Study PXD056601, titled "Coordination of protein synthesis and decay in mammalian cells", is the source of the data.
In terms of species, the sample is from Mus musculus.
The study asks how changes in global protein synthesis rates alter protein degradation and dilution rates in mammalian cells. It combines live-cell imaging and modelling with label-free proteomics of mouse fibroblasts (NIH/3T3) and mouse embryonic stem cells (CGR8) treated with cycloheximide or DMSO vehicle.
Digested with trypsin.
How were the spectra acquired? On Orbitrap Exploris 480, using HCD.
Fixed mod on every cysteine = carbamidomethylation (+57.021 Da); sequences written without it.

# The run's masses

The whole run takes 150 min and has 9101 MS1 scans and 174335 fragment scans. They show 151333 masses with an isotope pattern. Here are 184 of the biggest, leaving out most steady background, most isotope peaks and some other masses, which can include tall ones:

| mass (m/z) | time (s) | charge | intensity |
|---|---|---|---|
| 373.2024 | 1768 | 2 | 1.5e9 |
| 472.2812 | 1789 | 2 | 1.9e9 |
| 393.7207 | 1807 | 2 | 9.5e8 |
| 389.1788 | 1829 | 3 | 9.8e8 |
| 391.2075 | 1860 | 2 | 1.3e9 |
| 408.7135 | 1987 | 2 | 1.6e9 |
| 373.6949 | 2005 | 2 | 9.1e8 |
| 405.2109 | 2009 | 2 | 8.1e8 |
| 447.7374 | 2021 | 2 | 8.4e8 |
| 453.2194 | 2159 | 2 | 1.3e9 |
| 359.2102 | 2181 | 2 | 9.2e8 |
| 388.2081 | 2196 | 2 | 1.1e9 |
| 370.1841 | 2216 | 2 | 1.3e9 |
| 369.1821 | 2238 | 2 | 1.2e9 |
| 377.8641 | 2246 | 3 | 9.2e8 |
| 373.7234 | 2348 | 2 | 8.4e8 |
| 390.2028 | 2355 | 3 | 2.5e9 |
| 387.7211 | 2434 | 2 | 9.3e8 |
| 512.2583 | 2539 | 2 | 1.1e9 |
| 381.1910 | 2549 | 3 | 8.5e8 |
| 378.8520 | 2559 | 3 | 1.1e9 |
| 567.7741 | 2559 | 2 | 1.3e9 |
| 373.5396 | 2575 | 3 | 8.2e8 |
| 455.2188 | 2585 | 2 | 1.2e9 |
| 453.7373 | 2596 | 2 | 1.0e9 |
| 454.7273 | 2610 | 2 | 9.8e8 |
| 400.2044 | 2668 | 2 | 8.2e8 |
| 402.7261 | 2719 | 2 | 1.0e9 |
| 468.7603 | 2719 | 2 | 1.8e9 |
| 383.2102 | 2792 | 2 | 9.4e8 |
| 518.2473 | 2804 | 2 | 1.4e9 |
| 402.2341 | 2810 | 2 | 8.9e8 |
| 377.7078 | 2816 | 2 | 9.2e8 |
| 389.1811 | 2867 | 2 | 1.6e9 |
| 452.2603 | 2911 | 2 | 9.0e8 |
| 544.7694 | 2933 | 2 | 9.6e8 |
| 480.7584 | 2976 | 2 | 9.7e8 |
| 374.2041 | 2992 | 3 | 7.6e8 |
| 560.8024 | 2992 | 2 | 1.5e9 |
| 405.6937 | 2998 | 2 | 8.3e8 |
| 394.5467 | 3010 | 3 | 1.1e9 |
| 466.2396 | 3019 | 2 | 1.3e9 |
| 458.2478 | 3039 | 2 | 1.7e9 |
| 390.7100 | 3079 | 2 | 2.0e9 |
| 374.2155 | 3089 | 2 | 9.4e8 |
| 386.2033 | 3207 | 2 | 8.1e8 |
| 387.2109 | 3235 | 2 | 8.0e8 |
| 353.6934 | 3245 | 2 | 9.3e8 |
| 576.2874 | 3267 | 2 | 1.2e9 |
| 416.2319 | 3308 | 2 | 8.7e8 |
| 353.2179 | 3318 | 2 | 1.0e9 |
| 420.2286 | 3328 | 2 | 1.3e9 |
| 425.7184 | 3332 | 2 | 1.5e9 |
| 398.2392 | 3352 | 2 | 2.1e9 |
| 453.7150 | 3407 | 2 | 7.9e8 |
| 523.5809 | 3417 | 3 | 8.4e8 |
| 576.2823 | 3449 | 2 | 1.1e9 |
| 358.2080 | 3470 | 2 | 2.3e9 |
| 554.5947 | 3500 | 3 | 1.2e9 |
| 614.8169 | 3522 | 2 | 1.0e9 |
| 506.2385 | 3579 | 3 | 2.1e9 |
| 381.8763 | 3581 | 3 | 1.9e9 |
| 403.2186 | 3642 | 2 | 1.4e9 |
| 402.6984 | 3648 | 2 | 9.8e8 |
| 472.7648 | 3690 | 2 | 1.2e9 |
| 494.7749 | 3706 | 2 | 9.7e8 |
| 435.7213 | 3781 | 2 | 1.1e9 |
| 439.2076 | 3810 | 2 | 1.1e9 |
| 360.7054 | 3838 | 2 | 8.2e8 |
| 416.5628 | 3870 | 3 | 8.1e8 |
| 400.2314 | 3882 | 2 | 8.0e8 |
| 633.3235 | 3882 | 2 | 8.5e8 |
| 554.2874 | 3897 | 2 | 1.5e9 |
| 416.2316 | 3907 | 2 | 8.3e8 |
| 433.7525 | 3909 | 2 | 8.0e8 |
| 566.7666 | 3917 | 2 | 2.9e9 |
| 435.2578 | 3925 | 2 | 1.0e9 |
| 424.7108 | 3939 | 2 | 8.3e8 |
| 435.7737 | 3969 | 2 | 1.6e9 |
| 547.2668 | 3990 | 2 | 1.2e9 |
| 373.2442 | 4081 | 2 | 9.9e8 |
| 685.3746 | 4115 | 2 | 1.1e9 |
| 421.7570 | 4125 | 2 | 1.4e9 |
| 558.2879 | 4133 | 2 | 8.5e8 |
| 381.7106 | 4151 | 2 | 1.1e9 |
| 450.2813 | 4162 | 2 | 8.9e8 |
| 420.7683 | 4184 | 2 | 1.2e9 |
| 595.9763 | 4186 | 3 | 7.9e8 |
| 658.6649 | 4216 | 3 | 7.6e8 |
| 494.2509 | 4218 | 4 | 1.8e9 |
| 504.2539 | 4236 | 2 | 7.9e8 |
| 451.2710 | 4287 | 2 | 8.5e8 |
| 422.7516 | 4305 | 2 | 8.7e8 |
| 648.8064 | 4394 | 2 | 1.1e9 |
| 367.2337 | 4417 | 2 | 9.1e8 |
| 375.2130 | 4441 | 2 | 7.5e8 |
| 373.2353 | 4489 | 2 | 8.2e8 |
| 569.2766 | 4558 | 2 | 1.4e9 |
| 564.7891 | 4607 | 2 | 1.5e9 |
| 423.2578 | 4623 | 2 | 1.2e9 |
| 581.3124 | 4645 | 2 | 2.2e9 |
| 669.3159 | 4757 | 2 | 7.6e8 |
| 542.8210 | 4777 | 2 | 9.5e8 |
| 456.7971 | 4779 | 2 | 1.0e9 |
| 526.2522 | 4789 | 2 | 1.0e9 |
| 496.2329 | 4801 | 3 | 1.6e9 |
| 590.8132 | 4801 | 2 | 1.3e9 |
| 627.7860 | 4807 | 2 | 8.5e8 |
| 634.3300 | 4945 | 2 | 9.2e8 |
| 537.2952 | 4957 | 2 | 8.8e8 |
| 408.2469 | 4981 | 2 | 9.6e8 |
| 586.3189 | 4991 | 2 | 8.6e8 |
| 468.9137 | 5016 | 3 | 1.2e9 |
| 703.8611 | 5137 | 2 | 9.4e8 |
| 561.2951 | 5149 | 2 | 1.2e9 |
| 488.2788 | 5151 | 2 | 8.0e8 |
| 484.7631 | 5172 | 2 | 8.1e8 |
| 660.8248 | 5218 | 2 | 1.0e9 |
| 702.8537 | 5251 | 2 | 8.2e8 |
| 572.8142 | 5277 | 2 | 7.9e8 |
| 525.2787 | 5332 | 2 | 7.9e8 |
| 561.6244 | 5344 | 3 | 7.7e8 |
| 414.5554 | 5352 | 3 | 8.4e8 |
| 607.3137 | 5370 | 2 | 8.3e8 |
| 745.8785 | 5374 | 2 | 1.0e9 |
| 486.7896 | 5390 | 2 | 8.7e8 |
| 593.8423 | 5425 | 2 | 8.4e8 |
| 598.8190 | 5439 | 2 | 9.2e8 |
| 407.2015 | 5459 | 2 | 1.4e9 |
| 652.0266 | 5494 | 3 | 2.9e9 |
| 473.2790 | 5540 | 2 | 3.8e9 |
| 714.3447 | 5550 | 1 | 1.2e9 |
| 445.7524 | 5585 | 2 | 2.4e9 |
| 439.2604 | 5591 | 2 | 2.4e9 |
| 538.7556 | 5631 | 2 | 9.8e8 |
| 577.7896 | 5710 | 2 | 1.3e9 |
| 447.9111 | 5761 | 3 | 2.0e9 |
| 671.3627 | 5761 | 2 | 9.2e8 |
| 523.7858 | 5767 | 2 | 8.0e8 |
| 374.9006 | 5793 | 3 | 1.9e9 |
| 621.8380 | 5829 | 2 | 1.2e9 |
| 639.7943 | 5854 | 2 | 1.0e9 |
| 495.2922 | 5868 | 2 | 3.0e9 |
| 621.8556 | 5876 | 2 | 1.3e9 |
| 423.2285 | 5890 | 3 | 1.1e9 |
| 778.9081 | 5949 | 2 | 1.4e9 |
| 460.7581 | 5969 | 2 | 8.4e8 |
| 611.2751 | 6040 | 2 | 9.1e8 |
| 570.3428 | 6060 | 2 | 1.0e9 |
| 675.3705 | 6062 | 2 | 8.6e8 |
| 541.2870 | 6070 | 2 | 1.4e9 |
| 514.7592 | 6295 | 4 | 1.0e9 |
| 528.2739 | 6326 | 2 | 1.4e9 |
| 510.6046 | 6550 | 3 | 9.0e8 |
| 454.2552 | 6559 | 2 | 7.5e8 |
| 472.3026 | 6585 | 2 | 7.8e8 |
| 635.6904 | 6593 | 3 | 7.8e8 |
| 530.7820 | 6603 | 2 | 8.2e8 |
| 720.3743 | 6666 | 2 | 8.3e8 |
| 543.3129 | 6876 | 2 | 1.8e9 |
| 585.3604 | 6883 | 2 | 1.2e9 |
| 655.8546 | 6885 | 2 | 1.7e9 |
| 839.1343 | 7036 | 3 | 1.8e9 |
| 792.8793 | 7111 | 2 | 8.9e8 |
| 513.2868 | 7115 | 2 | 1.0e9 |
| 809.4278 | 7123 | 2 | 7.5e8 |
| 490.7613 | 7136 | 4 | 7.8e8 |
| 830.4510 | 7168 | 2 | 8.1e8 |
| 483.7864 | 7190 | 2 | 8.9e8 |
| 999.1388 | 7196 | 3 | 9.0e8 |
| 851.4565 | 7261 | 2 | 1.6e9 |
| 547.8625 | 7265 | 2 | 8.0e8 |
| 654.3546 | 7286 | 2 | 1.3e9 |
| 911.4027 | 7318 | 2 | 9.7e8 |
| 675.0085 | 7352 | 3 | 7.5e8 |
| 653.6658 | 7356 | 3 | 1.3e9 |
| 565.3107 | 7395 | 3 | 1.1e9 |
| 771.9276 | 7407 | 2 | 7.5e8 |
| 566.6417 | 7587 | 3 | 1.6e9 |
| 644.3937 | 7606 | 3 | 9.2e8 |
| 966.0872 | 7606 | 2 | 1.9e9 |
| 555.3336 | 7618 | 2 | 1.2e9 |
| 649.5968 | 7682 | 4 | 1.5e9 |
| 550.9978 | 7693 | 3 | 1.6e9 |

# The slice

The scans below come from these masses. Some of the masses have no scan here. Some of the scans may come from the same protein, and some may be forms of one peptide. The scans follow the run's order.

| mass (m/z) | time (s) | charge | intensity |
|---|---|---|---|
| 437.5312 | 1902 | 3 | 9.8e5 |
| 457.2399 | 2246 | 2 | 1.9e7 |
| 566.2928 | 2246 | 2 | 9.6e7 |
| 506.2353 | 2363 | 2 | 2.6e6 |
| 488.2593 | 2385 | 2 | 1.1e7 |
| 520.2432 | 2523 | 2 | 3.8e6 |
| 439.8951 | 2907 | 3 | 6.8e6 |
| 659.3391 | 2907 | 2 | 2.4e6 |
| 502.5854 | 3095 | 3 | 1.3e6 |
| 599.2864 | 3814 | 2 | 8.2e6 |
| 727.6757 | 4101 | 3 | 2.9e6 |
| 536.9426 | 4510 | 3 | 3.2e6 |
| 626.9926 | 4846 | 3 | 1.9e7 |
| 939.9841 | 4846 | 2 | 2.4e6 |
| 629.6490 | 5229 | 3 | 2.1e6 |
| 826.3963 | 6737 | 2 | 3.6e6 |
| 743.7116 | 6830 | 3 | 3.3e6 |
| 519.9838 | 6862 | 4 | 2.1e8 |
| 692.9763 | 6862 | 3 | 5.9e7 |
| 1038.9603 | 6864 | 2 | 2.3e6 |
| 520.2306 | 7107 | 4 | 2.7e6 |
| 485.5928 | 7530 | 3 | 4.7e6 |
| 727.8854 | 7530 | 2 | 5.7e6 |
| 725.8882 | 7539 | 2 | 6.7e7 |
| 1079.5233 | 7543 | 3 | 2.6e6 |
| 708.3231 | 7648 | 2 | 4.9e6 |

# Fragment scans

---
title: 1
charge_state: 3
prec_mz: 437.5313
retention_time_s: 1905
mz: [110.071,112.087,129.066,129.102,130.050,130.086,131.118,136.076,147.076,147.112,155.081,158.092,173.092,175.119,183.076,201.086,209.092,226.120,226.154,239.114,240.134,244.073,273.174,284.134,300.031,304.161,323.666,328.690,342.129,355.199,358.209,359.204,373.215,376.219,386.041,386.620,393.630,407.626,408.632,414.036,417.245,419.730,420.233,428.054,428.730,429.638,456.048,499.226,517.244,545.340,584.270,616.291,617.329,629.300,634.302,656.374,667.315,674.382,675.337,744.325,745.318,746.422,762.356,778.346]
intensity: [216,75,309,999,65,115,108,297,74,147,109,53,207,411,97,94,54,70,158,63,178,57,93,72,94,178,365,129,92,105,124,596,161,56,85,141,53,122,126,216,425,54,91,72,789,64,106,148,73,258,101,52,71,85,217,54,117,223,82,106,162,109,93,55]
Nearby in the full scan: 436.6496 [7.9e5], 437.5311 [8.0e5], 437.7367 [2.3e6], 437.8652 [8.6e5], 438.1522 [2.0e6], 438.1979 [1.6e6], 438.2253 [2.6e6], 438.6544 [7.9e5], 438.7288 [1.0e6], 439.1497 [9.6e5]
Fragment ions:
147.076,y_1 +Q
284.134,y_2 +H
667.315,y_6
129.066,y_1-H2O
130.050,y_1-NH3
778.346,y_7-H2O
110.071,imm. H
Shortlist: {"ECPKEPGQTHQ": 0.90}
Protein: Isoform 3 of Microtubule-associated protein 6 (Map6, Q7TSJ2-3)

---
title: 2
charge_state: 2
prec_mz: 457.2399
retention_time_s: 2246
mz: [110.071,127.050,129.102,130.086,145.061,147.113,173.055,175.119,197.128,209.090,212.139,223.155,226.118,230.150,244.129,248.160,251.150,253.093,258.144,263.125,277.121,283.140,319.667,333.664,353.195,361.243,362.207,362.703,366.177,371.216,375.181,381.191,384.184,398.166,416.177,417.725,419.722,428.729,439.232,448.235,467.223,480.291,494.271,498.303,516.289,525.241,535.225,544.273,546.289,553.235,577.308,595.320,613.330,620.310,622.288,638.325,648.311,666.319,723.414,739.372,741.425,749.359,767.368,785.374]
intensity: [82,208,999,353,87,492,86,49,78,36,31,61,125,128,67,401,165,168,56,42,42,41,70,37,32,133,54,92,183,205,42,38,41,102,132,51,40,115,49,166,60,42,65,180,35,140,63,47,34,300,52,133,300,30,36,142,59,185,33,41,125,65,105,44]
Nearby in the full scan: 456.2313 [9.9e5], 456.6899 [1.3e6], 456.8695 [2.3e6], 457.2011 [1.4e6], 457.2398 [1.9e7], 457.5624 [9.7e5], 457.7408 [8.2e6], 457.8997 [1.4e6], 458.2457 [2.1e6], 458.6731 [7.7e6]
Fragment ions:
147.113,y_1 +K
248.160,y_2 +T
361.243,y_3 +L
498.303,y_4 +H
613.330,y_5 +D
741.425,y_6 +K
371.216,y_6 2+
428.729,y_7 2+ +D
173.055,b_2 +GD
416.177,b_4 +KD
553.235,b_5 +H
277.121,b_5 2+
666.319,b_6 +L
333.664,b_6 2+
767.368,b_7 +T
384.184,b_7 2+
129.102,y_1-H2O
130.086,y_1-NH3
230.150,y_2-H2O
480.291,y_4-H2O
595.320,y_5-H2O
723.414,y_6-H2O
362.207,y_6-H2O 2+
362.703,y_6-NH3 2+
419.722,y_7-H2O 2+
283.140,b_3-H2O
398.166,b_4-H2O
535.225,b_5-H2O
648.311,b_6-H2O
749.359,b_7-H2O
375.181,b_7-H2O 2+
145.061,a_2
525.241,a_5
638.325,a_6
739.372,a_7
448.235,p-H2O 2+
223.155,internal HL-CO
244.129,internal DK
251.150,internal HL
253.093,internal DH
366.177,internal DHL
381.191,internal KDH
467.223,internal DHLT
494.271,internal KDHL
110.071,imm. H
Shortlist: {"GDKDHLTK": 0.99}
Protein: Protein S100-A10 (S100a10, P08207)

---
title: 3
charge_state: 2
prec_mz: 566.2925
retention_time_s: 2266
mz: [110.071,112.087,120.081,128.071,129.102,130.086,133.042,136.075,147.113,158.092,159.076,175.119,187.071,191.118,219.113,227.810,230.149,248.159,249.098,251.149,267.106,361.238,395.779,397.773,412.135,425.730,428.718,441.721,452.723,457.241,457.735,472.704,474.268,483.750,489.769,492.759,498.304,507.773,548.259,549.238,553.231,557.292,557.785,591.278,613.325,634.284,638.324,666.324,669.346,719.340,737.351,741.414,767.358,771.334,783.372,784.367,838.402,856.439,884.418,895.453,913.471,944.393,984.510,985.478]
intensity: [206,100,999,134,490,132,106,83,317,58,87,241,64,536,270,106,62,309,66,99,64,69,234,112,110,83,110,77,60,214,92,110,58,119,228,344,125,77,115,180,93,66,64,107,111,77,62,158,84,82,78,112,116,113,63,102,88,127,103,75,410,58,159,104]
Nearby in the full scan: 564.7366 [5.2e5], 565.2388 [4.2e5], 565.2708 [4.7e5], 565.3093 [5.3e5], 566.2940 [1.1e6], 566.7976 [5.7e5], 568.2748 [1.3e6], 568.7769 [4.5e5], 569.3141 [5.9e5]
Against scan 2, this peptide measures about 218.11 Da heavier. The two peak together, so the shorter may have broken off the longer in the ion source. Recurring here: scan 2's y_1, y_2, y_3, y_4, y_5 and y_6. Shifted by that mass: that scan's b_4 to 634.284 (b_6 here), b_5 to 771.334 (b_7 here), b_6 to 884.418 (b_8 here), b_7 to 985.478 (b_9 here).
Fragment ions:
147.113,y_1 +K
248.159,y_2 +T
361.238,y_3 +L
498.304,y_4 +H
613.325,y_5 +D
741.414,y_6 +K
856.439,y_7 +D
913.471,y_8 +G
457.241,y_8 2+
984.510,y_9 +A
492.759,y_9 2+
219.113,b_2 +FA
634.284,b_6
771.334,b_7 +H
884.418,b_8 +L
985.478,b_9 +T
129.102,y_1-H2O
130.086,y_1-NH3
230.149,y_2-H2O
895.453,y_8-H2O
483.750,y_9-H2O 2+
191.118,a_2
557.292,p-H2O 2+
557.785,p-NH3 2+
251.149,internal HL
110.071,imm. H
120.081,imm. F
Shortlist: {"FAGDKDHLTK": 0.99}
Protein: Protein S100-A10 (S100a10, P08207)

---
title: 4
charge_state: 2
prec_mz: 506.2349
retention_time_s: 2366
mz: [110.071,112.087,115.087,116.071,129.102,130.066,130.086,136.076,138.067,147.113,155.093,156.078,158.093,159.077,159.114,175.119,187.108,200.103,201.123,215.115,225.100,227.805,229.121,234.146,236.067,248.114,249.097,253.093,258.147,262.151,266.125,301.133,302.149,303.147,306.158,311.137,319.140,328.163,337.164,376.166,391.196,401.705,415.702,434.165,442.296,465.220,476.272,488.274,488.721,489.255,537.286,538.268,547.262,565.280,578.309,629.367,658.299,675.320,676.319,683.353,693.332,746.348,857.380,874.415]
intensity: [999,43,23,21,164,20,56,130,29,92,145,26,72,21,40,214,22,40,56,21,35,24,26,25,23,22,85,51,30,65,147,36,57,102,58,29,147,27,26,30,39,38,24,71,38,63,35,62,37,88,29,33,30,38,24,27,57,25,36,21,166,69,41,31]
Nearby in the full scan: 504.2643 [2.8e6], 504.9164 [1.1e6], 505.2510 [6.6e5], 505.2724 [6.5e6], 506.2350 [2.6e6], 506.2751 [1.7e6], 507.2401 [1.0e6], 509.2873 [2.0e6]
Fragment ions:
319.140,y_2 +HY
434.165,y_3 +D
675.320,y_5 +QI
746.348,y_6 +A
874.415,y_7 +Q
266.125,b_2 +HQ
337.164,b_3 +A
465.220,b_4 +Q
578.309,b_5 +I
693.332,b_6 +D
415.702,b_7 2+ +H
857.380,y_7-NH3
248.114,b_2-H2O
249.097,b_2-NH3
200.103,internal QA
201.123,internal ID-CO
225.100,internal DH-CO
229.121,internal ID
253.093,internal DH
328.163,internal QAQ
110.071,imm. H
136.076,imm. Y
Shortlist: {"HQAQIDHY": 0.99}
Protein: Reticulon-4 (Rtn4, Q99P72)

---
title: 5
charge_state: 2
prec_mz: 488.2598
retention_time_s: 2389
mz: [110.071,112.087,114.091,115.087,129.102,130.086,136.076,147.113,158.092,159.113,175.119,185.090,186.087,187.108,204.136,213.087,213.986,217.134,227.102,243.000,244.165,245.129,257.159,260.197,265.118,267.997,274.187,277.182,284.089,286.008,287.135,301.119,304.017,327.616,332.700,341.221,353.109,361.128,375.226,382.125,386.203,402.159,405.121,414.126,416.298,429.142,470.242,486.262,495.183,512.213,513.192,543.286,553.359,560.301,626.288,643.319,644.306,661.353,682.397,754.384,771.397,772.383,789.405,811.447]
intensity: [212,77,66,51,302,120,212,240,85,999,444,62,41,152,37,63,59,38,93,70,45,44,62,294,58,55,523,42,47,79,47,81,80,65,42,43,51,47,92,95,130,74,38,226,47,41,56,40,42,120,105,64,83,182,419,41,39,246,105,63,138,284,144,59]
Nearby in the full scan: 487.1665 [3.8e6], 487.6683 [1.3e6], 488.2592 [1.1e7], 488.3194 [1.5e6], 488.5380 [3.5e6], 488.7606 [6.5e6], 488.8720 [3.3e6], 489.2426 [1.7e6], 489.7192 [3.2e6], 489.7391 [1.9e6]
Fragment ions:
147.113,y_1 +K
260.197,y_2 +L
375.226,y_3 +D
560.301,y_5 +GQ
661.353,y_6 +T
789.405,y_7 +Q
187.108,b_2 +SV
129.102,y_1-H2O
130.086,y_1-NH3
486.262,y_4-NH3
771.397,y_7-H2O
772.383,y_7-NH3
386.203,y_7-H2O 2+
159.113,a_2
287.135,internal QTG
402.159,internal TGQD
Shortlist: {"SVQTGQDLK": 0.99}
Protein: Translation initiation factor eIF2B subunit alpha (Eif2b1, Q99LC8)

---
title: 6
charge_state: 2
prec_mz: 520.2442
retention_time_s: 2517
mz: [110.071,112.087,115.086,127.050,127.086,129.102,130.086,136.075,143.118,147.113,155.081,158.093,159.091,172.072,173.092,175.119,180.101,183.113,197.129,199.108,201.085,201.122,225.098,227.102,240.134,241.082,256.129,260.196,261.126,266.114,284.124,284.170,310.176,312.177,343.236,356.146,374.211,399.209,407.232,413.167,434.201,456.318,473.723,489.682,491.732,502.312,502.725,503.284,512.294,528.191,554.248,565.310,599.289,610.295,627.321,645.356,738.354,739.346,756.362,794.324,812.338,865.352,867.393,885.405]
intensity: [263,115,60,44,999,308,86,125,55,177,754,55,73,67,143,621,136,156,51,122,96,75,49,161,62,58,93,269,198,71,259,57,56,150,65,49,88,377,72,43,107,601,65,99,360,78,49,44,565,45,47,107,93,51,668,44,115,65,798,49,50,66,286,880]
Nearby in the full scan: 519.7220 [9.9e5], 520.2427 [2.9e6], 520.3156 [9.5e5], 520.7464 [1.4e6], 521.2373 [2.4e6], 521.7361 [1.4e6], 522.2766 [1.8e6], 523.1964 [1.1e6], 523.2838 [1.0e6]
Fragment ions:
175.119,y_1 +R
312.177,y_2 +H
399.209,y_3 +S
512.294,y_4 +L
627.321,y_5 +D
756.362,y_6 +E
885.405,y_7 +E
491.732,y_8 2+ +P
155.081,b_2 +GP
284.124,b_3 +E
413.167,b_4 +E
528.191,b_5 +D
158.093,y_1-NH3
610.295,y_5-NH3
738.354,y_6-H2O
867.393,y_7-H2O
434.201,y_7-H2O 2+
266.114,b_3-H2O
127.086,a_2
256.129,a_3
183.113,internal LS-H2O
199.108,internal PE-CO
201.122,internal LS
225.098,internal SH
227.102,internal PE
356.146,internal PEE
110.071,imm. H
112.087,imm. R-NH3
Shortlist: {"GPEEDLSHR": 0.99}
Protein: Putative divalent cation/proton antiporter TMEM165 (Tmem165, P52875)

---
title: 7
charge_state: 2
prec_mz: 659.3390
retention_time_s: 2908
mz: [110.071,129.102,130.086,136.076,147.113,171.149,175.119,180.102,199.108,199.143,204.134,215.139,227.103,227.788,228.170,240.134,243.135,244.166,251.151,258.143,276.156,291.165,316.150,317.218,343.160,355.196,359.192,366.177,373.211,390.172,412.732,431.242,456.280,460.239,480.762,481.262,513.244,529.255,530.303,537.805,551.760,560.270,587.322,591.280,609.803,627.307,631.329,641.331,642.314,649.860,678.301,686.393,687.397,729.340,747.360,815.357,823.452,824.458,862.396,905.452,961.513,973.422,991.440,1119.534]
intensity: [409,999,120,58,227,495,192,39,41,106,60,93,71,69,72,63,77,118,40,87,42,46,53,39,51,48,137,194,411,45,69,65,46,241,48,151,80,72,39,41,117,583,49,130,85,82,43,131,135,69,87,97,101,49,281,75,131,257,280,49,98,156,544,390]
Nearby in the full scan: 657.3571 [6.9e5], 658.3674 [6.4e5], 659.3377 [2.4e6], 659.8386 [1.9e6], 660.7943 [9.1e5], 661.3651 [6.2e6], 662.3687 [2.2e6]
Fragment ions:
147.113,y_1 +K
276.156,y_2 +E
373.211,y_3 +P
460.239,y_4 +S
591.280,y_5 +M
862.396,y_8 +DGV
991.440,y_9 +E
1119.534,y_10 +K
560.270,y_10 2+
609.803,y_11 2+ +V
199.143,b_2 +VV
456.280,b_4 +KE
129.102,y_1-H2O
130.086,y_1-NH3
258.143,y_2-H2O
355.196,y_3-H2O
973.422,y_9-H2O
551.760,y_10-NH3 2+
171.149,a_2
199.108,internal PE-CO
227.103,internal PE
228.170,internal VK
Shortlist: {"VVKEDGVMSPEK": 0.99}
Protein: Reticulon-4 (Rtn4, Q99P72)

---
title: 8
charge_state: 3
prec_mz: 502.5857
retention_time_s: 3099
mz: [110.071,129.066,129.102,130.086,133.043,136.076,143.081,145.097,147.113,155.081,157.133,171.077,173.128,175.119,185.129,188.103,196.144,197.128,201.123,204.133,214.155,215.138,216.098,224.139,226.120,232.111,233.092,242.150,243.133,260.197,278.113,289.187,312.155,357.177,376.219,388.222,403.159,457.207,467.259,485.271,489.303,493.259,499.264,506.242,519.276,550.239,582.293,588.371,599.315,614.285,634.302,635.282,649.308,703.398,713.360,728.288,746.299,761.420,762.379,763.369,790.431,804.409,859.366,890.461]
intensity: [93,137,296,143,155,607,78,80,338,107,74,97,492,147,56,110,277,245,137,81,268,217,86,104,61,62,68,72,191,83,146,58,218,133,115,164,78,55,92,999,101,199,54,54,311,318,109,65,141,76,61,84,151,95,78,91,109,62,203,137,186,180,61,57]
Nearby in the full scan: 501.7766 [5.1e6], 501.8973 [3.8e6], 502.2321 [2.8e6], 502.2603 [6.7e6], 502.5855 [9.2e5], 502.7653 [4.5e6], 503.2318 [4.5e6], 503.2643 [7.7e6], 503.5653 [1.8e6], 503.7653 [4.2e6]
Fragment ions: no ion series assigned
Shortlist: unidentified
Part of the spectrum fits: QIYNPPSGK [z=2] - y_1 147.113, y_2 204.133, b_2 242.150, y_4 388.222, y_5 485.271, y_6 599.315, b_6 713.360, y_7 762.379

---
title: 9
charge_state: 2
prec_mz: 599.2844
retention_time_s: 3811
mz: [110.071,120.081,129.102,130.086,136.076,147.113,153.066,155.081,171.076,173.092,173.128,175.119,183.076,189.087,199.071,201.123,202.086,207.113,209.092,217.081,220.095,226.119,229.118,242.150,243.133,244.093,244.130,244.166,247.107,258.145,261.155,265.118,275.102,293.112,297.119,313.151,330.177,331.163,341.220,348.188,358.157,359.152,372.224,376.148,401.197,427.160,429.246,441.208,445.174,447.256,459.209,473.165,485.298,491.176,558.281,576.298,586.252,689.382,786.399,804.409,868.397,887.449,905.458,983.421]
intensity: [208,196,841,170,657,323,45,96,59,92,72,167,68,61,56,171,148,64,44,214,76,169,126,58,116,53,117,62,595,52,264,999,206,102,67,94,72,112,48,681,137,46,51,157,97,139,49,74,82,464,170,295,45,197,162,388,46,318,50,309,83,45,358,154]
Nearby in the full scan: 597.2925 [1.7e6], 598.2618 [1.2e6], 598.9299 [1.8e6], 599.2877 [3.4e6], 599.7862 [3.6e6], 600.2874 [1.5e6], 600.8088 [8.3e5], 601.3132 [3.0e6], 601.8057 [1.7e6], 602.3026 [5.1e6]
Fragment ions:
147.113,y_1 +K
261.155,y_2 +N
348.188,y_3 +S
447.256,y_4 +V
576.298,y_5 +E
689.382,y_6 +L
804.409,y_7 +D
905.458,y_8 +T
293.112,b_2 +EY
129.102,y_1-H2O
130.086,y_1-NH3
244.130,y_2-NH3
330.177,y_3-H2O
331.163,y_3-NH3
429.246,y_4-H2O
786.399,y_7-H2O
887.449,y_8-H2O
275.102,b_2-H2O
376.148,b_3-H2O
491.176,b_4-H2O
265.118,a_2
189.087,internal TD-CO
199.071,internal TD-H2O
201.123,internal DL-CO
217.081,internal TD
229.118,internal DL
243.133,internal LE
459.209,internal TDLE
136.076,imm. Y
Shortlist: {"EYTDLEVSNK": 0.99}
Protein: Reticulon-4 (Rtn4, Q99P72)

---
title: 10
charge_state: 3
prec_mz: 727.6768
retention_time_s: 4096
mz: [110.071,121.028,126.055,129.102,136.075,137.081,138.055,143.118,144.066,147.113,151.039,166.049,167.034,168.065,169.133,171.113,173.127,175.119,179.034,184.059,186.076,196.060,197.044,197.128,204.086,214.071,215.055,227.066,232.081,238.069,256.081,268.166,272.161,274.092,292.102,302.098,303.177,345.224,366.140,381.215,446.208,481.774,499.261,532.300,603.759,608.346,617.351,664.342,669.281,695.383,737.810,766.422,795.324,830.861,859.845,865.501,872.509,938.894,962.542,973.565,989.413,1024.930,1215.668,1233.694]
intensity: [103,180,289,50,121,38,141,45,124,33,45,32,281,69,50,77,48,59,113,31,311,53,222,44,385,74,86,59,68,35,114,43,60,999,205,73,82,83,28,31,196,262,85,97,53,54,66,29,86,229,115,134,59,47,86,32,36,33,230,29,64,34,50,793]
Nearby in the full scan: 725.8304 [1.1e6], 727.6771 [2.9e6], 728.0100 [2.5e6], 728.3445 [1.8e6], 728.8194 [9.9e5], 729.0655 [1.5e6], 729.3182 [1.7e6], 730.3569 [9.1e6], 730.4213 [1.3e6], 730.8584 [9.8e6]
Fragment ions:
147.113,y_1 +K
499.261,y_4 +HTN
695.383,y_6 +PV
766.422,y_7 +A
962.542,y_9 +PV
481.774,y_9 2+
532.300,y_10 2+ +T
171.113,b_2 +GL
272.161,b_3 +T
872.509,b_9
129.102,y_1-H2O
143.118,a_2
138.055,oxonium HexNAc fragment
144.066,oxonium HexNAc fragment
168.065,oxonium HexNAc-2H2O
186.076,oxonium HexNAc-H2O
204.086,oxonium HexNAc
274.092,oxonium NeuAc-H2O
292.102,oxonium NeuAc
366.140,oxonium HexHexNAc
617.351,Y0 2+
1233.694,Y0
169.133,internal PV-CO
197.128,internal PV
268.166,internal PVA
110.071,imm. H
Shortlist: {"GLTPVAPVHTNK + O-linked sugar of composition HexNAc1Hex1NeuAc2 (+947.323 Da) (site open)": 0.90}
Protein: Putative divalent cation/proton antiporter TMEM165 (Tmem165, P52875)

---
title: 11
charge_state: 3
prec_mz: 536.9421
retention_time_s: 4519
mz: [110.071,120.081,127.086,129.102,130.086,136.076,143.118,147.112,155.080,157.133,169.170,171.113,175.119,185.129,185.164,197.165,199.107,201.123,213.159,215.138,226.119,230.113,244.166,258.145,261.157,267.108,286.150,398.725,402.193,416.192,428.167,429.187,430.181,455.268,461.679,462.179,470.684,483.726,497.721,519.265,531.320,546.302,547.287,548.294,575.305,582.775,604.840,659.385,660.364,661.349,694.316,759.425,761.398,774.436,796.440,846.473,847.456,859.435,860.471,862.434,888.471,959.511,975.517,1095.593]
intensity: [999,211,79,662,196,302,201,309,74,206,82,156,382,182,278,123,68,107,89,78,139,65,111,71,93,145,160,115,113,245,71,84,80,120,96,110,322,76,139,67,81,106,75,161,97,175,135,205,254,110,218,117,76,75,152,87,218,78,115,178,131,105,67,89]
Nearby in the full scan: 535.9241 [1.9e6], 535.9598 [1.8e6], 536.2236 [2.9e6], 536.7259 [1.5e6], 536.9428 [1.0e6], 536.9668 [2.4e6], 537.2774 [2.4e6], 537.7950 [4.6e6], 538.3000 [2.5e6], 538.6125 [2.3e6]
Fragment ions:
147.112,y_1 +K
261.157,y_2 +N
267.108,b_2 +HQ(+0.98)
694.316,b_6
416.192,b_7 2+ +H
497.721,b_8 2+ +Y
582.775,b_10 2+ +LG
129.102,y_1-H2O
130.086,y_1-NH3
110.071,imm. H
136.076,imm. Y
Shortlist: {"HQ(+0.98)AQIDHYLGLANK": 0.98}
Protein: Reticulon-4 (Rtn4, Q99P72)

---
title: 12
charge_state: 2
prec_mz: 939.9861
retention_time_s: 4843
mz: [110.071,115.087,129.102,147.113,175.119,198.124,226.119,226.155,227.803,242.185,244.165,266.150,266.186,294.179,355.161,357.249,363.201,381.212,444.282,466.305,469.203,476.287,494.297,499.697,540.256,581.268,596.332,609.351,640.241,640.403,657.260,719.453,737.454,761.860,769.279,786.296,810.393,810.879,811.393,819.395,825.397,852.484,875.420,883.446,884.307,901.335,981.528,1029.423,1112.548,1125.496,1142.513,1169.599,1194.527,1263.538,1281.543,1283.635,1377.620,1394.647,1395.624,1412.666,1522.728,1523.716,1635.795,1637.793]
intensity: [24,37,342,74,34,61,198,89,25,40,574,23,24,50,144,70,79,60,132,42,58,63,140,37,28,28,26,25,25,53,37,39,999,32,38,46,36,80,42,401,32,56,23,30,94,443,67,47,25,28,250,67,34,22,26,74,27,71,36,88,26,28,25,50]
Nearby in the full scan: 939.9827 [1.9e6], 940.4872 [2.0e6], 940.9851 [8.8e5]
Fragment ions:
147.113,y_1 +K
244.165,y_2 +P
357.249,y_3 +L
444.282,y_4 +S
640.403,y_6 +PV
737.454,y_7 +P
852.484,y_8 +D
981.528,y_9 +E
1112.548,y_10 +M
1169.599,y_11 +G
1283.635,y_12 +N
1412.666,y_13 +E
1637.793,y_15 +PQ
819.395,y_15 2+
883.446,y_16 2+ +K
242.185,b_2 +LK
596.332,b_5 +PQE
1142.513,b_10
1522.728,b_14
761.860,b_14 2+
1635.795,b_15 +L
129.102,y_1-H2O
226.155,y_2-H2O
719.453,y_7-H2O
1394.647,y_13-H2O
1395.624,y_13-NH3
1523.716,y_14-NH3
810.393,y_15-H2O 2+
810.879,y_15-NH3 2+
1125.496,b_10-NH3
198.124,internal PQ-CO
226.119,internal PQ
294.179,internal PPV
355.161,internal PQE
381.212,internal PPVS
469.203,internal PQEN
494.297,internal PPVSL
Shortlist: {"LKPQENGMEDPPVSLPK": 0.99}
Protein: Nucleolar protein 56 (Nop56, Q9D6Z1)

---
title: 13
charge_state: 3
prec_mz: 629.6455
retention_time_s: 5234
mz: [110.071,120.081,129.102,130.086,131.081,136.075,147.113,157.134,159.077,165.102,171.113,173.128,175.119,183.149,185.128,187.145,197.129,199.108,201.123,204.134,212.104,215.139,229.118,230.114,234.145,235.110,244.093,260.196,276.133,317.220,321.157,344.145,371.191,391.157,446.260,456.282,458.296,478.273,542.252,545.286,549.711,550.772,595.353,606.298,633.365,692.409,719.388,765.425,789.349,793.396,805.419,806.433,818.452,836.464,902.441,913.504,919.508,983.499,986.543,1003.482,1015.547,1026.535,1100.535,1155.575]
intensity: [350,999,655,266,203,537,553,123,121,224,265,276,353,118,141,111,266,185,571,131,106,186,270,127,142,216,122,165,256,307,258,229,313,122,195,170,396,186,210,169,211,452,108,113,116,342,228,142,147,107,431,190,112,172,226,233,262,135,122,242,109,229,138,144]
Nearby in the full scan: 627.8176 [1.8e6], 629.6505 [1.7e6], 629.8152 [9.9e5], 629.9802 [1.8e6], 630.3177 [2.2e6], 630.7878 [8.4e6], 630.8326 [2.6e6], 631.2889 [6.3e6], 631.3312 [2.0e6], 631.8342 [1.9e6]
Fragment ions:
147.113,y_1 +K
260.196,y_2 +I
458.296,y_4 +PT
595.353,y_5 +H
692.409,y_6 +P
1026.535,y_9 +GYN
1155.575,y_10 +E
229.118,b_2 +VE
344.145,b_3 +D
129.102,y_1-H2O
130.086,y_1-NH3
201.123,a_2
371.191,internal QIE
391.157,internal DFQ
110.071,imm. H
120.081,imm. F
136.075,imm. Y
Shortlist: {"VEDFQIEGYNPHPTIK": 0.99}
Protein: Thymidylate synthase (Tyms, P07607)

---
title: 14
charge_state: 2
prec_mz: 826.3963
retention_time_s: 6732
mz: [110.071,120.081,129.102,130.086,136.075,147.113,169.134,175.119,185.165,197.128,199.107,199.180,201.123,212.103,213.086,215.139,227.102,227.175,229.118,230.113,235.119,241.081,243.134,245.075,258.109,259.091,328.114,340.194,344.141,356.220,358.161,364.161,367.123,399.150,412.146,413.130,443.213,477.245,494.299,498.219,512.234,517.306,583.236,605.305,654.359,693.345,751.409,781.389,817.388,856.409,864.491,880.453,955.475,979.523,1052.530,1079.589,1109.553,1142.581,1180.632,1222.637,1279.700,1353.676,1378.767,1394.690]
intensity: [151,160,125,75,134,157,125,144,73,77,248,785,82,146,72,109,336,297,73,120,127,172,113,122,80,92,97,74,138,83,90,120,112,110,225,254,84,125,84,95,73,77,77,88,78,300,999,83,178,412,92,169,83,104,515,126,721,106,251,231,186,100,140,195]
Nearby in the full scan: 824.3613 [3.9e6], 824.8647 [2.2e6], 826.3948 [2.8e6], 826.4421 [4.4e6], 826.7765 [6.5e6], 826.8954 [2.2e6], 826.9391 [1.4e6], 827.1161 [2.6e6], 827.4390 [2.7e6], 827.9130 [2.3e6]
Fragment ions:
175.119,y_1 +R
693.345,y_5
856.409,y_6 +Y
955.475,y_7 +V
1052.530,y_8 +P
1109.553,y_9 +G
1222.637,y_10 +L
1394.690,y_12 +GD
258.109,b_2 +QE
241.081,b_2-NH3
412.146,b_4-H2O
413.130,b_4-NH3
583.236,b_6-NH3
230.113,a_2
817.388,p-H2O 2+
120.081,imm. F
136.075,imm. Y
Shortlist: {"QEGDLGPVYGFQWR": 0.99}
Protein: Thymidylate synthase (Tyms, P07607)
Another precursor seems to contribute: LIEESAIDEVVVTNTIPHEIQK [z=3] - y_1 147.113, b_2 227.175, b_3 356.220, y_5 654.359, y_6 751.409, y_7 864.491, y_9 1079.589, y_10 1180.632, y_11 1279.700, y_12 1378.767

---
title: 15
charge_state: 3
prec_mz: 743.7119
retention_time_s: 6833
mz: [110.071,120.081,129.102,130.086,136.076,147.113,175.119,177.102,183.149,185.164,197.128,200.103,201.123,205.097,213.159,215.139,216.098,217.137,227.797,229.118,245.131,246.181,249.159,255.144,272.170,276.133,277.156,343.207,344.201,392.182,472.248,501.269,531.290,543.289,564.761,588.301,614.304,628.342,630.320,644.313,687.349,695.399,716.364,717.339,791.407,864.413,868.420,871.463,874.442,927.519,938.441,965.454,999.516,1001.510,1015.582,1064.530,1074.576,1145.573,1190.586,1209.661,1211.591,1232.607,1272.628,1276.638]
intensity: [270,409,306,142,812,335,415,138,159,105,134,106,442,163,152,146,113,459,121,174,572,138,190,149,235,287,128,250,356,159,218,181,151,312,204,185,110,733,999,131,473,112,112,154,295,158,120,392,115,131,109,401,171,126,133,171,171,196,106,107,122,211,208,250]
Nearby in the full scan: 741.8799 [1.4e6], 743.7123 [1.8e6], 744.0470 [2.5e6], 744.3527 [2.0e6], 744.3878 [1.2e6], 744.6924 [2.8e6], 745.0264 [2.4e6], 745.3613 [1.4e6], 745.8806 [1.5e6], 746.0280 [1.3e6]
Fragment ions:
175.119,y_1 +R
272.170,y_2 +P
343.207,y_3 +A
472.248,y_4 +E
543.289,y_5 +A
630.320,y_6 +S
871.463,y_8 +QL
999.516,y_9 +Q
1272.628,y_12 +SDA
245.131,b_2 +ML
344.201,b_3 +V
716.364,b_7
255.144,y_2-NH3
217.137,a_2
Shortlist: {"MLVVGSELQSDAQQLSAEAPR": 0.99}
Protein: Thymidylate synthase (Tyms, P07607)
Another precursor seems to contribute: DLYANTVLSGGTTM(+15.99)YPGIADR [z=3] - b_2 229.118, b_3 392.182, y_5 531.290, y_6 628.342, y_7 791.407, y_8 938.441

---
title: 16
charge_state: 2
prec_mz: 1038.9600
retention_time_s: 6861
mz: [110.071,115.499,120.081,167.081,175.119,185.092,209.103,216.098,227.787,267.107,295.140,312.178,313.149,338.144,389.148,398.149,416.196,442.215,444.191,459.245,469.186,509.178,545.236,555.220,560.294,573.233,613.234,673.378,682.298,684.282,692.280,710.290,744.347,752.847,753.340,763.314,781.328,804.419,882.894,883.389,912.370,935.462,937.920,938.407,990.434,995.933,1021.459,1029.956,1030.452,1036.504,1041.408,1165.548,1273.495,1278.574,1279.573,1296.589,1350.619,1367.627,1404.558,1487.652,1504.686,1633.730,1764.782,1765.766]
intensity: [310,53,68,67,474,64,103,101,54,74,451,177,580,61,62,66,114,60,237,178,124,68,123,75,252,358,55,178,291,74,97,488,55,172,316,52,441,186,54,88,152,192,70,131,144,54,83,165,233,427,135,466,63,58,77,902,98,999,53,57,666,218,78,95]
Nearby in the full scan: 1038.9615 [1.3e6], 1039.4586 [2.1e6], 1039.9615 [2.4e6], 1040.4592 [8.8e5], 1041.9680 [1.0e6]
Fragment ions:
175.119,y_1 +R
312.178,y_2 +H
459.245,y_3 +F
560.294,y_4 +T
673.378,y_5 +L
804.419,y_6 +M
935.462,y_7 +M
1036.504,y_8 +T
1165.548,y_9 +E
1296.589,y_10 +M
1367.627,y_11 +A
1504.686,y_12 +H
752.847,y_12 2+
1633.730,y_13 +E
1764.782,y_14 +M
882.894,y_14 2+
990.434,y_16 2+ +SQ
185.092,b_2 +PS
313.149,b_3 +Q
444.191,b_4 +M
573.233,b_5 +E
710.290,b_6 +H
781.328,b_7 +A
912.370,b_8 +M
1041.408,b_9 +E
1273.495,b_11 +TM
442.215,y_3-NH3
1278.574,y_10-H2O
1279.573,y_10-NH3
1487.652,y_12-NH3
937.920,y_15-H2O 2+
938.407,y_15-NH3 2+
167.081,b_2-H2O
295.140,b_3-H2O
555.220,b_5-H2O
692.280,b_6-H2O
763.314,b_7-H2O
416.196,a_4
545.236,a_5
682.298,a_6
753.340,a_7
1029.956,p-H2O 2+
1030.452,p-NH3 2+
209.103,internal HA
216.098,internal SQ
267.107,internal EH
338.144,internal EHA
389.148,internal QME
398.149,internal MEH
469.186,internal MEHA
110.071,imm. H
120.081,imm. F
883.389,y_14 2+ isotope
Shortlist: {"PSQMEHAMETMMLTFHR": 0.99}
Protein: Protein S100-A10 (S100a10, P08207)

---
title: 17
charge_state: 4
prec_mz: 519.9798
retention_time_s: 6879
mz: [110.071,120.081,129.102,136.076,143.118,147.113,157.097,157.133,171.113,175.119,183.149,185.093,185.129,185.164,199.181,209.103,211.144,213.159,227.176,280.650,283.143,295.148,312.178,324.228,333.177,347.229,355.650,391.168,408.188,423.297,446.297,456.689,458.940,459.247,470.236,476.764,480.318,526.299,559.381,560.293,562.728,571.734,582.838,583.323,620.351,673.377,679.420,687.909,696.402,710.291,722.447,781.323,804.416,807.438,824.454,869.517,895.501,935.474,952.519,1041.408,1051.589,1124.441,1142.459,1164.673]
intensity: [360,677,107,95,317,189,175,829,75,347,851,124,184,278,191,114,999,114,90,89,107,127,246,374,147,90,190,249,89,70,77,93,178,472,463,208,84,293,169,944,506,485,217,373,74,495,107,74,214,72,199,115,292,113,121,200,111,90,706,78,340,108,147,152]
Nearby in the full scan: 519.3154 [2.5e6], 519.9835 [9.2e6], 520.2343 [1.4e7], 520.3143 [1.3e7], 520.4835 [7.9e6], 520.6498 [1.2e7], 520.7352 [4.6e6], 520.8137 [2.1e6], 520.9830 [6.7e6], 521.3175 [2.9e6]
The same neutral mass as scan 16, at another charge and at about the same time. Shared peaks include scan 16's b_7, b_9, y_1, y_2, y_3, y_4, y_5 and y_6.
Fragment ions:
175.119,y_1 +R
312.178,y_2 +H
459.247,y_3 +F
560.293,y_4 +T
280.650,y_4 2+
673.377,y_5 +L
804.416,y_6 +M
185.093,b_2 +PS
710.291,b_6
355.650,b_6 2+
781.323,b_7 +A
391.168,b_7 2+
456.689,b_8 2+ +M
1041.408,b_9 +E
1142.459,b_10 +T
571.734,b_10 2+
295.148,y_2-NH3
1124.441,b_10-H2O
562.728,b_10-H2O 2+
157.097,a_2
110.071,imm. H
120.081,imm. F
Shortlist: {"PSQMEHAMETMMLTFHR": 0.90}
Protein: Protein S100-A10 (S100a10, P08207)

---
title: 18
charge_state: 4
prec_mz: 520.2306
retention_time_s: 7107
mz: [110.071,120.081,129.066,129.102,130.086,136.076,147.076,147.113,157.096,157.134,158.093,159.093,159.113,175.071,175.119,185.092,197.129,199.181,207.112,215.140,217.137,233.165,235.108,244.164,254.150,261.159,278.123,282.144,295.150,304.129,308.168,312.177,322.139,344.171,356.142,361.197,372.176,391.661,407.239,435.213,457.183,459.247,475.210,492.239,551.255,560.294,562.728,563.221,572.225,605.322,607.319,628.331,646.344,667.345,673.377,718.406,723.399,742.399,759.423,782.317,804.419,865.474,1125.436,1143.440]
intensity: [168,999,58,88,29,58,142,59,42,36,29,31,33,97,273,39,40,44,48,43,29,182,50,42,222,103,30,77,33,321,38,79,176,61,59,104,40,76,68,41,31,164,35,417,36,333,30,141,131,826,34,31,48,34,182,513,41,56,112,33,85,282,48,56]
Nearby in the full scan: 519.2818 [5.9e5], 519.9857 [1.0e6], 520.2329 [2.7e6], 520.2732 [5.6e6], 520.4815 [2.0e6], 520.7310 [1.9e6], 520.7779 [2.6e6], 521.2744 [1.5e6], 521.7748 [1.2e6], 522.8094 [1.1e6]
Relative to scan 16, the neutral mass is about 0.99 Da heavier. The peaks in common include scan 16's b_2, y_1, y_2, y_3, y_4, y_5 and y_6. Moved by the same mass: that scan's b_7 to 782.317.
Fragment ions:
175.119,y_1 +R
312.177,y_2 +H
459.247,y_3 +F
560.294,y_4 +T
673.377,y_5 +L
804.419,y_6 +M
185.092,b_2 +PS
356.142,b_6 2+
782.317,b_7 +A
391.661,b_7 2+
457.183,b_8 2+ +M
1143.440,b_10 +ET
572.225,b_10 2+
158.093,y_1-NH3
295.150,y_2-NH3
1125.436,b_10-H2O
563.221,b_10-H2O 2+
157.096,a_2
110.071,imm. H
120.081,imm. F
Shortlist: {"PSQ(+0.98)MEHAMETMMLTFHR": 0.90}
Protein: Protein S100-A10 (S100a10, P08207)

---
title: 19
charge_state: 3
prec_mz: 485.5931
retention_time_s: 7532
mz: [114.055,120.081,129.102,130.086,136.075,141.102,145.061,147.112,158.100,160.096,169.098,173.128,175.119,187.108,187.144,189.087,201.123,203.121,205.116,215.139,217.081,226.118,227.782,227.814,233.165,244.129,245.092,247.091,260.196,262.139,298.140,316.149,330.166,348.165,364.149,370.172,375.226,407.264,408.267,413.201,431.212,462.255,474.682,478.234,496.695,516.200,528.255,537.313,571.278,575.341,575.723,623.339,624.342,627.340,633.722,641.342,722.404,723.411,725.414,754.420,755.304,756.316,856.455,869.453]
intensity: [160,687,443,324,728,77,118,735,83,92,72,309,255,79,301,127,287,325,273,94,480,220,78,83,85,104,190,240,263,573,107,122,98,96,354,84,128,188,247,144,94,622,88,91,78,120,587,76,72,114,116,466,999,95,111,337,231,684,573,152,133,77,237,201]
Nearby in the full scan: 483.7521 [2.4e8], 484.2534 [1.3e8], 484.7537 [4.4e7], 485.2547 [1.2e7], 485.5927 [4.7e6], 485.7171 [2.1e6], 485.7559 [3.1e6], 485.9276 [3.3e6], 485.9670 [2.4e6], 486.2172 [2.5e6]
Fragment ions:
175.119,y_1 +R
528.255,y_3 +YW(+3.99)
641.342,y_4 +L
754.420,y_5 +L
869.453,y_6 +D
627.340,y_10 2+
145.061,b_2 +GS
348.165,y_2-NH3
370.172,b_5-H2O
136.075,imm. Y
Shortlist: {"GSGSVVVDLLYW(+3.99)R": 0.90}
Protein: a variant or close relative of Reticulon-4 (Rtn4, Q99P72)

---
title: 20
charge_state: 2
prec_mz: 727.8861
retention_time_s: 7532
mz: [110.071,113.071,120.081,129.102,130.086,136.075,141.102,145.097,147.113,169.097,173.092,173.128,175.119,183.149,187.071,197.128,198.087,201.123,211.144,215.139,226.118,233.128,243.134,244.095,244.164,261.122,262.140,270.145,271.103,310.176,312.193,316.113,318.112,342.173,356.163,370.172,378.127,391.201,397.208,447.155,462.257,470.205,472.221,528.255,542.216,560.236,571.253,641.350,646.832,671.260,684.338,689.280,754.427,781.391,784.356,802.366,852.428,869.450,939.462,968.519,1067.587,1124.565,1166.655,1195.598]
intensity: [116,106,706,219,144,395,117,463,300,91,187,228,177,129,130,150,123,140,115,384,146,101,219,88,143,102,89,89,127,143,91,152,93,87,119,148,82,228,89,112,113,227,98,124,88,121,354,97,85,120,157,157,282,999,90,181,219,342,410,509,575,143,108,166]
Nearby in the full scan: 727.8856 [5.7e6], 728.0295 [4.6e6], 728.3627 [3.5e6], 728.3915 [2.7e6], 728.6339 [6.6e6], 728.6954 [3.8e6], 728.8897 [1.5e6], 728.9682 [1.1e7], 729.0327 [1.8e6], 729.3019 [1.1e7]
The same neutral mass as scan 19, in a different charge state and at about the same time. Shared peaks include scan 19's y_1, y_3, y_5 and y_6.
Fragment ions:
175.119,y_1 +R
528.255,y_3 +YW(+3.99)
754.427,y_5 +LL
869.450,y_6 +D
968.519,y_7 +V
1067.587,y_8 +V
1166.655,y_9 +V
852.428,y_6-NH3
271.103,b_4-H2O
370.172,b_5-H2O
136.075,imm. Y
Shortlist: {"GSGSVVVDLLYW(+3.99)R": 0.90}
Protein: a variant or close relative of Reticulon-4 (Rtn4, Q99P72)

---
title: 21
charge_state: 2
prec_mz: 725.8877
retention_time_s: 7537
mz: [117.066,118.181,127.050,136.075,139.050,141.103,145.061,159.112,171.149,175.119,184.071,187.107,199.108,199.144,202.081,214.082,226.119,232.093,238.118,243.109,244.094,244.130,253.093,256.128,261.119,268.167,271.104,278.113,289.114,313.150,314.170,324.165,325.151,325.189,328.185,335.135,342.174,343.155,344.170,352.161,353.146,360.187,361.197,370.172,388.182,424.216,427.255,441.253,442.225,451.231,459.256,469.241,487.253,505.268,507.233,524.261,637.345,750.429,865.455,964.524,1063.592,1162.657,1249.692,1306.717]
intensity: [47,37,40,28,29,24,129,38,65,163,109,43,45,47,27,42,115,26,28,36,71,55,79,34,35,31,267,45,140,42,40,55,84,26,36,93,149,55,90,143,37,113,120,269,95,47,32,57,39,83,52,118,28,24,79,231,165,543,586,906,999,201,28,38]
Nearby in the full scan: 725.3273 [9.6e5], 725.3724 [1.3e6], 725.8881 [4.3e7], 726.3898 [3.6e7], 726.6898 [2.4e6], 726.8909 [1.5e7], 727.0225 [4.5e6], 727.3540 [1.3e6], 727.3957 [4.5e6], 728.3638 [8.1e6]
Against scan 19, this peptide measures about 4.00 Da lighter. Recurring here: scan 19's b_2 and y_1. Moved by the same mass: scan 19's y_3 to 524.261, y_4 to 637.345, y_5 to 750.429, y_6 to 865.455.
Fragment ions:
175.119,y_1 +R
361.197,y_2 +W
524.261,y_3 +Y
637.345,y_4 +L
750.429,y_5 +L
865.455,y_6 +D
964.524,y_7 +V
1063.592,y_8 +V
1162.657,y_9 +V
1249.692,y_10 +S
1306.717,y_11 +G
145.061,b_2 +GS
202.081,b_3 +G
289.114,b_4 +S
388.182,b_5 +V
487.253,b_6 +V
344.170,y_2-NH3
507.233,y_3-NH3
127.050,b_2-H2O
184.071,b_3-H2O
271.104,b_4-H2O
370.172,b_5-H2O
469.241,b_6-H2O
117.066,a_2
261.119,a_4
360.187,a_5
459.256,a_6
159.112,internal SV-CO
171.149,internal VV-CO
187.107,internal SV
199.144,internal VV
214.082,internal SGS-H2O
226.119,internal GSV-H2O
232.093,internal SGS
244.130,internal GSV
314.170,internal VVD
328.185,internal VDL
427.255,internal VVDL
505.268,internal DLLY
136.075,imm. Y
Shortlist: {"GSGSVVVDLLYWR": 0.99}
Protein: a variant or close relative of Reticulon-4 (Rtn4, Q99P72)

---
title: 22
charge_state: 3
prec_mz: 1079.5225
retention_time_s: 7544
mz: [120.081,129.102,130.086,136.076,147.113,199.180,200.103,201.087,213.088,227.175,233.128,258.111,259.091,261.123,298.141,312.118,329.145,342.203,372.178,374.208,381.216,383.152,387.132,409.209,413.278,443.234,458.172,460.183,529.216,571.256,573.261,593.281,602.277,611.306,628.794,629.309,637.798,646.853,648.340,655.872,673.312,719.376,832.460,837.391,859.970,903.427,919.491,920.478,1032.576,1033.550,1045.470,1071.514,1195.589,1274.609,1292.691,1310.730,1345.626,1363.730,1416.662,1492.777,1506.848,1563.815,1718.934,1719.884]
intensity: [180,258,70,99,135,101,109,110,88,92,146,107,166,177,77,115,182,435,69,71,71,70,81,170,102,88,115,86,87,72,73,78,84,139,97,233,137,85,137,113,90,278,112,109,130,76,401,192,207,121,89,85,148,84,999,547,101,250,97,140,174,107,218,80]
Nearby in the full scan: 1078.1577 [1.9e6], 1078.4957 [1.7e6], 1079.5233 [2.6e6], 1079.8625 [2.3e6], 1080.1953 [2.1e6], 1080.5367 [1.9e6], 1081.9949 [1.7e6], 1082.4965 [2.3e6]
Fragment ions:
147.113,y_1 +K
648.340,y_5
719.376,y_6 +A
832.460,y_7 +I
919.491,y_8 +S
1032.576,y_9 +I
1292.691,y_11 +PY
646.853,y_11 2+
1363.730,y_12 +A
1492.777,y_13 +E
1563.815,y_14 +A
259.091,b_2 +EE
372.178,b_3 +I
629.309,b_5 +KE
602.277,b_10 2+
637.798,b_11 2+ +A
1345.626,b_12 +A
673.312,b_12 2+
1416.662,b_13 +A
837.391,b_15 2+ +QE
129.102,y_1-H2O
130.086,y_1-NH3
611.306,b_5-H2O
593.281,b_10-H2O 2+
628.794,b_11-H2O 2+
199.180,internal LI-CO
200.103,internal AQ
201.087,internal EA
227.175,internal LI
233.128,internal PY-CO
261.123,internal PY
298.141,internal EAP
329.145,internal AQE
342.203,internal DLI
374.208,internal PYI
460.183,internal IACD
120.081,imm. F
136.076,imm. Y
Shortlist: {"EEIKEPESFNAAAQEAEAPYISIACDLIK": 0.99}
Protein: Reticulon-4 (Rtn4, Q99P72)

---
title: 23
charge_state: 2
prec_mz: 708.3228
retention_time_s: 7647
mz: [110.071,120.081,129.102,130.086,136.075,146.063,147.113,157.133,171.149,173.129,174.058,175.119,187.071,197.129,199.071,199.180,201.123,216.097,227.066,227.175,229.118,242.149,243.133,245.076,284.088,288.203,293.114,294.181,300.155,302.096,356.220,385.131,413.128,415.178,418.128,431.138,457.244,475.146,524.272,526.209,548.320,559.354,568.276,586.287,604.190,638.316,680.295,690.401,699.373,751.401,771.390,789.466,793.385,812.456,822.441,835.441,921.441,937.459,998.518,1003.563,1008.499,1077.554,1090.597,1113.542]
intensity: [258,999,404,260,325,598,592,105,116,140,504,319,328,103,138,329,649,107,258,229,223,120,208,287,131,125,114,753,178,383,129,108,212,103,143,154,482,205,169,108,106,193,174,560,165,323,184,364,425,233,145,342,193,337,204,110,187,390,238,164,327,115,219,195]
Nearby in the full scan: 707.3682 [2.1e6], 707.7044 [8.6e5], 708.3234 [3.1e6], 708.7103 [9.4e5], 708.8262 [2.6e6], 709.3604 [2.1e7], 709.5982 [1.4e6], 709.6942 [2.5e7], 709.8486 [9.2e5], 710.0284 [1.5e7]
Fragment ions:
147.113,y_1 +K
294.181,y_2 +F
457.244,y_3 +Y
586.287,y_4 +E
699.373,y_5 +I
812.456,y_6 +L
998.518,y_8 +GE
1113.542,y_9 +D
174.058,b_1 +(+42.01)-M
418.128,b_3 +ED
475.146,b_4 +G
604.190,b_5 +E
129.102,y_1-H2O
130.086,y_1-NH3
568.276,y_4-H2O
146.063,a_1
187.071,internal GE
199.180,internal LI-CO
227.066,internal ED-H2O
227.175,internal LI
243.133,internal EL
245.076,internal ED
284.088,internal EDG-H2O
293.114,internal EY
300.155,internal GEL
302.096,internal EDG
356.220,internal ELI
431.138,internal EDGE
120.081,imm. F
136.075,imm. Y
Shortlist: {"(+42.01)-MEDGELIEYFK": 0.99}
Protein: Translation initiation factor eIF2B subunit alpha (Eif2b1, Q99LC8)

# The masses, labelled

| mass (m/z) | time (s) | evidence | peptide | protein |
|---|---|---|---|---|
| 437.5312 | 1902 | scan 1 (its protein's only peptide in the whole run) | ECPKEPGQTHQ | Map6 (rests on one peptide) |
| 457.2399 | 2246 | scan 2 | GDKDHLTK | S100a10 |
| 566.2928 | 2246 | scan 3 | FAGDKDHLTK | S100a10 |
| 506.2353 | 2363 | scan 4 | HQAQIDHY | Rtn4 |
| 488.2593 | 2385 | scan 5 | SVQTGQDLK | Eif2b1 |
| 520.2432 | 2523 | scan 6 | GPEEDLSHR | Tmem165 |
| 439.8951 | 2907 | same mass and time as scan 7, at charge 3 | VVKEDGVMSPEK | Rtn4 |
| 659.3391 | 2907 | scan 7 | VVKEDGVMSPEK | Rtn4 |
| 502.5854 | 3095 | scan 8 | no label | - |
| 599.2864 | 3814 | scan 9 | EYTDLEVSNK | Rtn4 |
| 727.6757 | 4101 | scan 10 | GLTPVAPVHTNK plus O-linked sugar of composition HexNAc1Hex1NeuAc2 (+947.323 Da), site not determined | Tmem165 |
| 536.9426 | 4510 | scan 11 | HQ(+0.98)AQIDHYLGLANK | Rtn4 |
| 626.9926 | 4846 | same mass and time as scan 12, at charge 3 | LKPQENGMEDPPVSLPK | Nop56 |
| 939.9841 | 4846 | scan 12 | LKPQENGMEDPPVSLPK | Nop56 |
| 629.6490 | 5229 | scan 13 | VEDFQIEGYNPHPTIK | Tyms |
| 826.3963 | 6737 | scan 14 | QEGDLGPVYGFQWR | Tyms |
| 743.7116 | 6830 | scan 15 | MLVVGSELQSDAQQLSAEAPR | Tyms |
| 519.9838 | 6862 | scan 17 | PSQMEHAMETMMLTFHR | S100a10 |
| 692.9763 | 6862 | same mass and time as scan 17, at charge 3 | PSQMEHAMETMMLTFHR | S100a10 |
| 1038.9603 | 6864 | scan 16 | PSQMEHAMETMMLTFHR | S100a10 |
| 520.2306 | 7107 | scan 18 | PSQ(+0.98)MEHAMETMMLTFHR | S100a10 |
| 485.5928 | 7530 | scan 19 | GSGSVVVDLLYW(+3.99)R | a variant or close relative of Rtn4 |
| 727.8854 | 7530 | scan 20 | GSGSVVVDLLYW(+3.99)R | a variant or close relative of Rtn4 |
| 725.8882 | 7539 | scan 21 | GSGSVVVDLLYWR | a variant or close relative of Rtn4 |
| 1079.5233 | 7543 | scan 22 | EEIKEPESFNAAAQEAEAPYISIACDLIK | Rtn4 |
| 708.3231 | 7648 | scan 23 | (+42.01)-MEDGELIEYFK | Eif2b1 |

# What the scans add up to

- Scans 2, 3, 16, 17 and 18: 3 peptides of Protein S100-A10 (S100a10, P08207). These scans cover residues 2-28 of its 97 residues.
- Scans 4, 7, 9, 11, 19, 20, 21 and 22: 6 peptides of Reticulon-4 (Rtn4, Q99P72) or of its close relatives.
- Scans 5 and 23: 2 peptides of Translation initiation factor eIF2B subunit alpha (Eif2b1, Q99LC8). These scans cover residues 1-11 and 259-267 of its 305 residues.
- Scans 6 and 10: 2 peptides of Putative divalent cation/proton antiporter TMEM165 (Tmem165, P52875). These scans cover residues 34-42 and 71-82 of its 323 residues.
- Scans 13, 14 and 15: 3 peptides of Thymidylate synthase (Tyms, P07607). These scans cover residues 1-21, 121-134 and 287-302 of its 307 residues.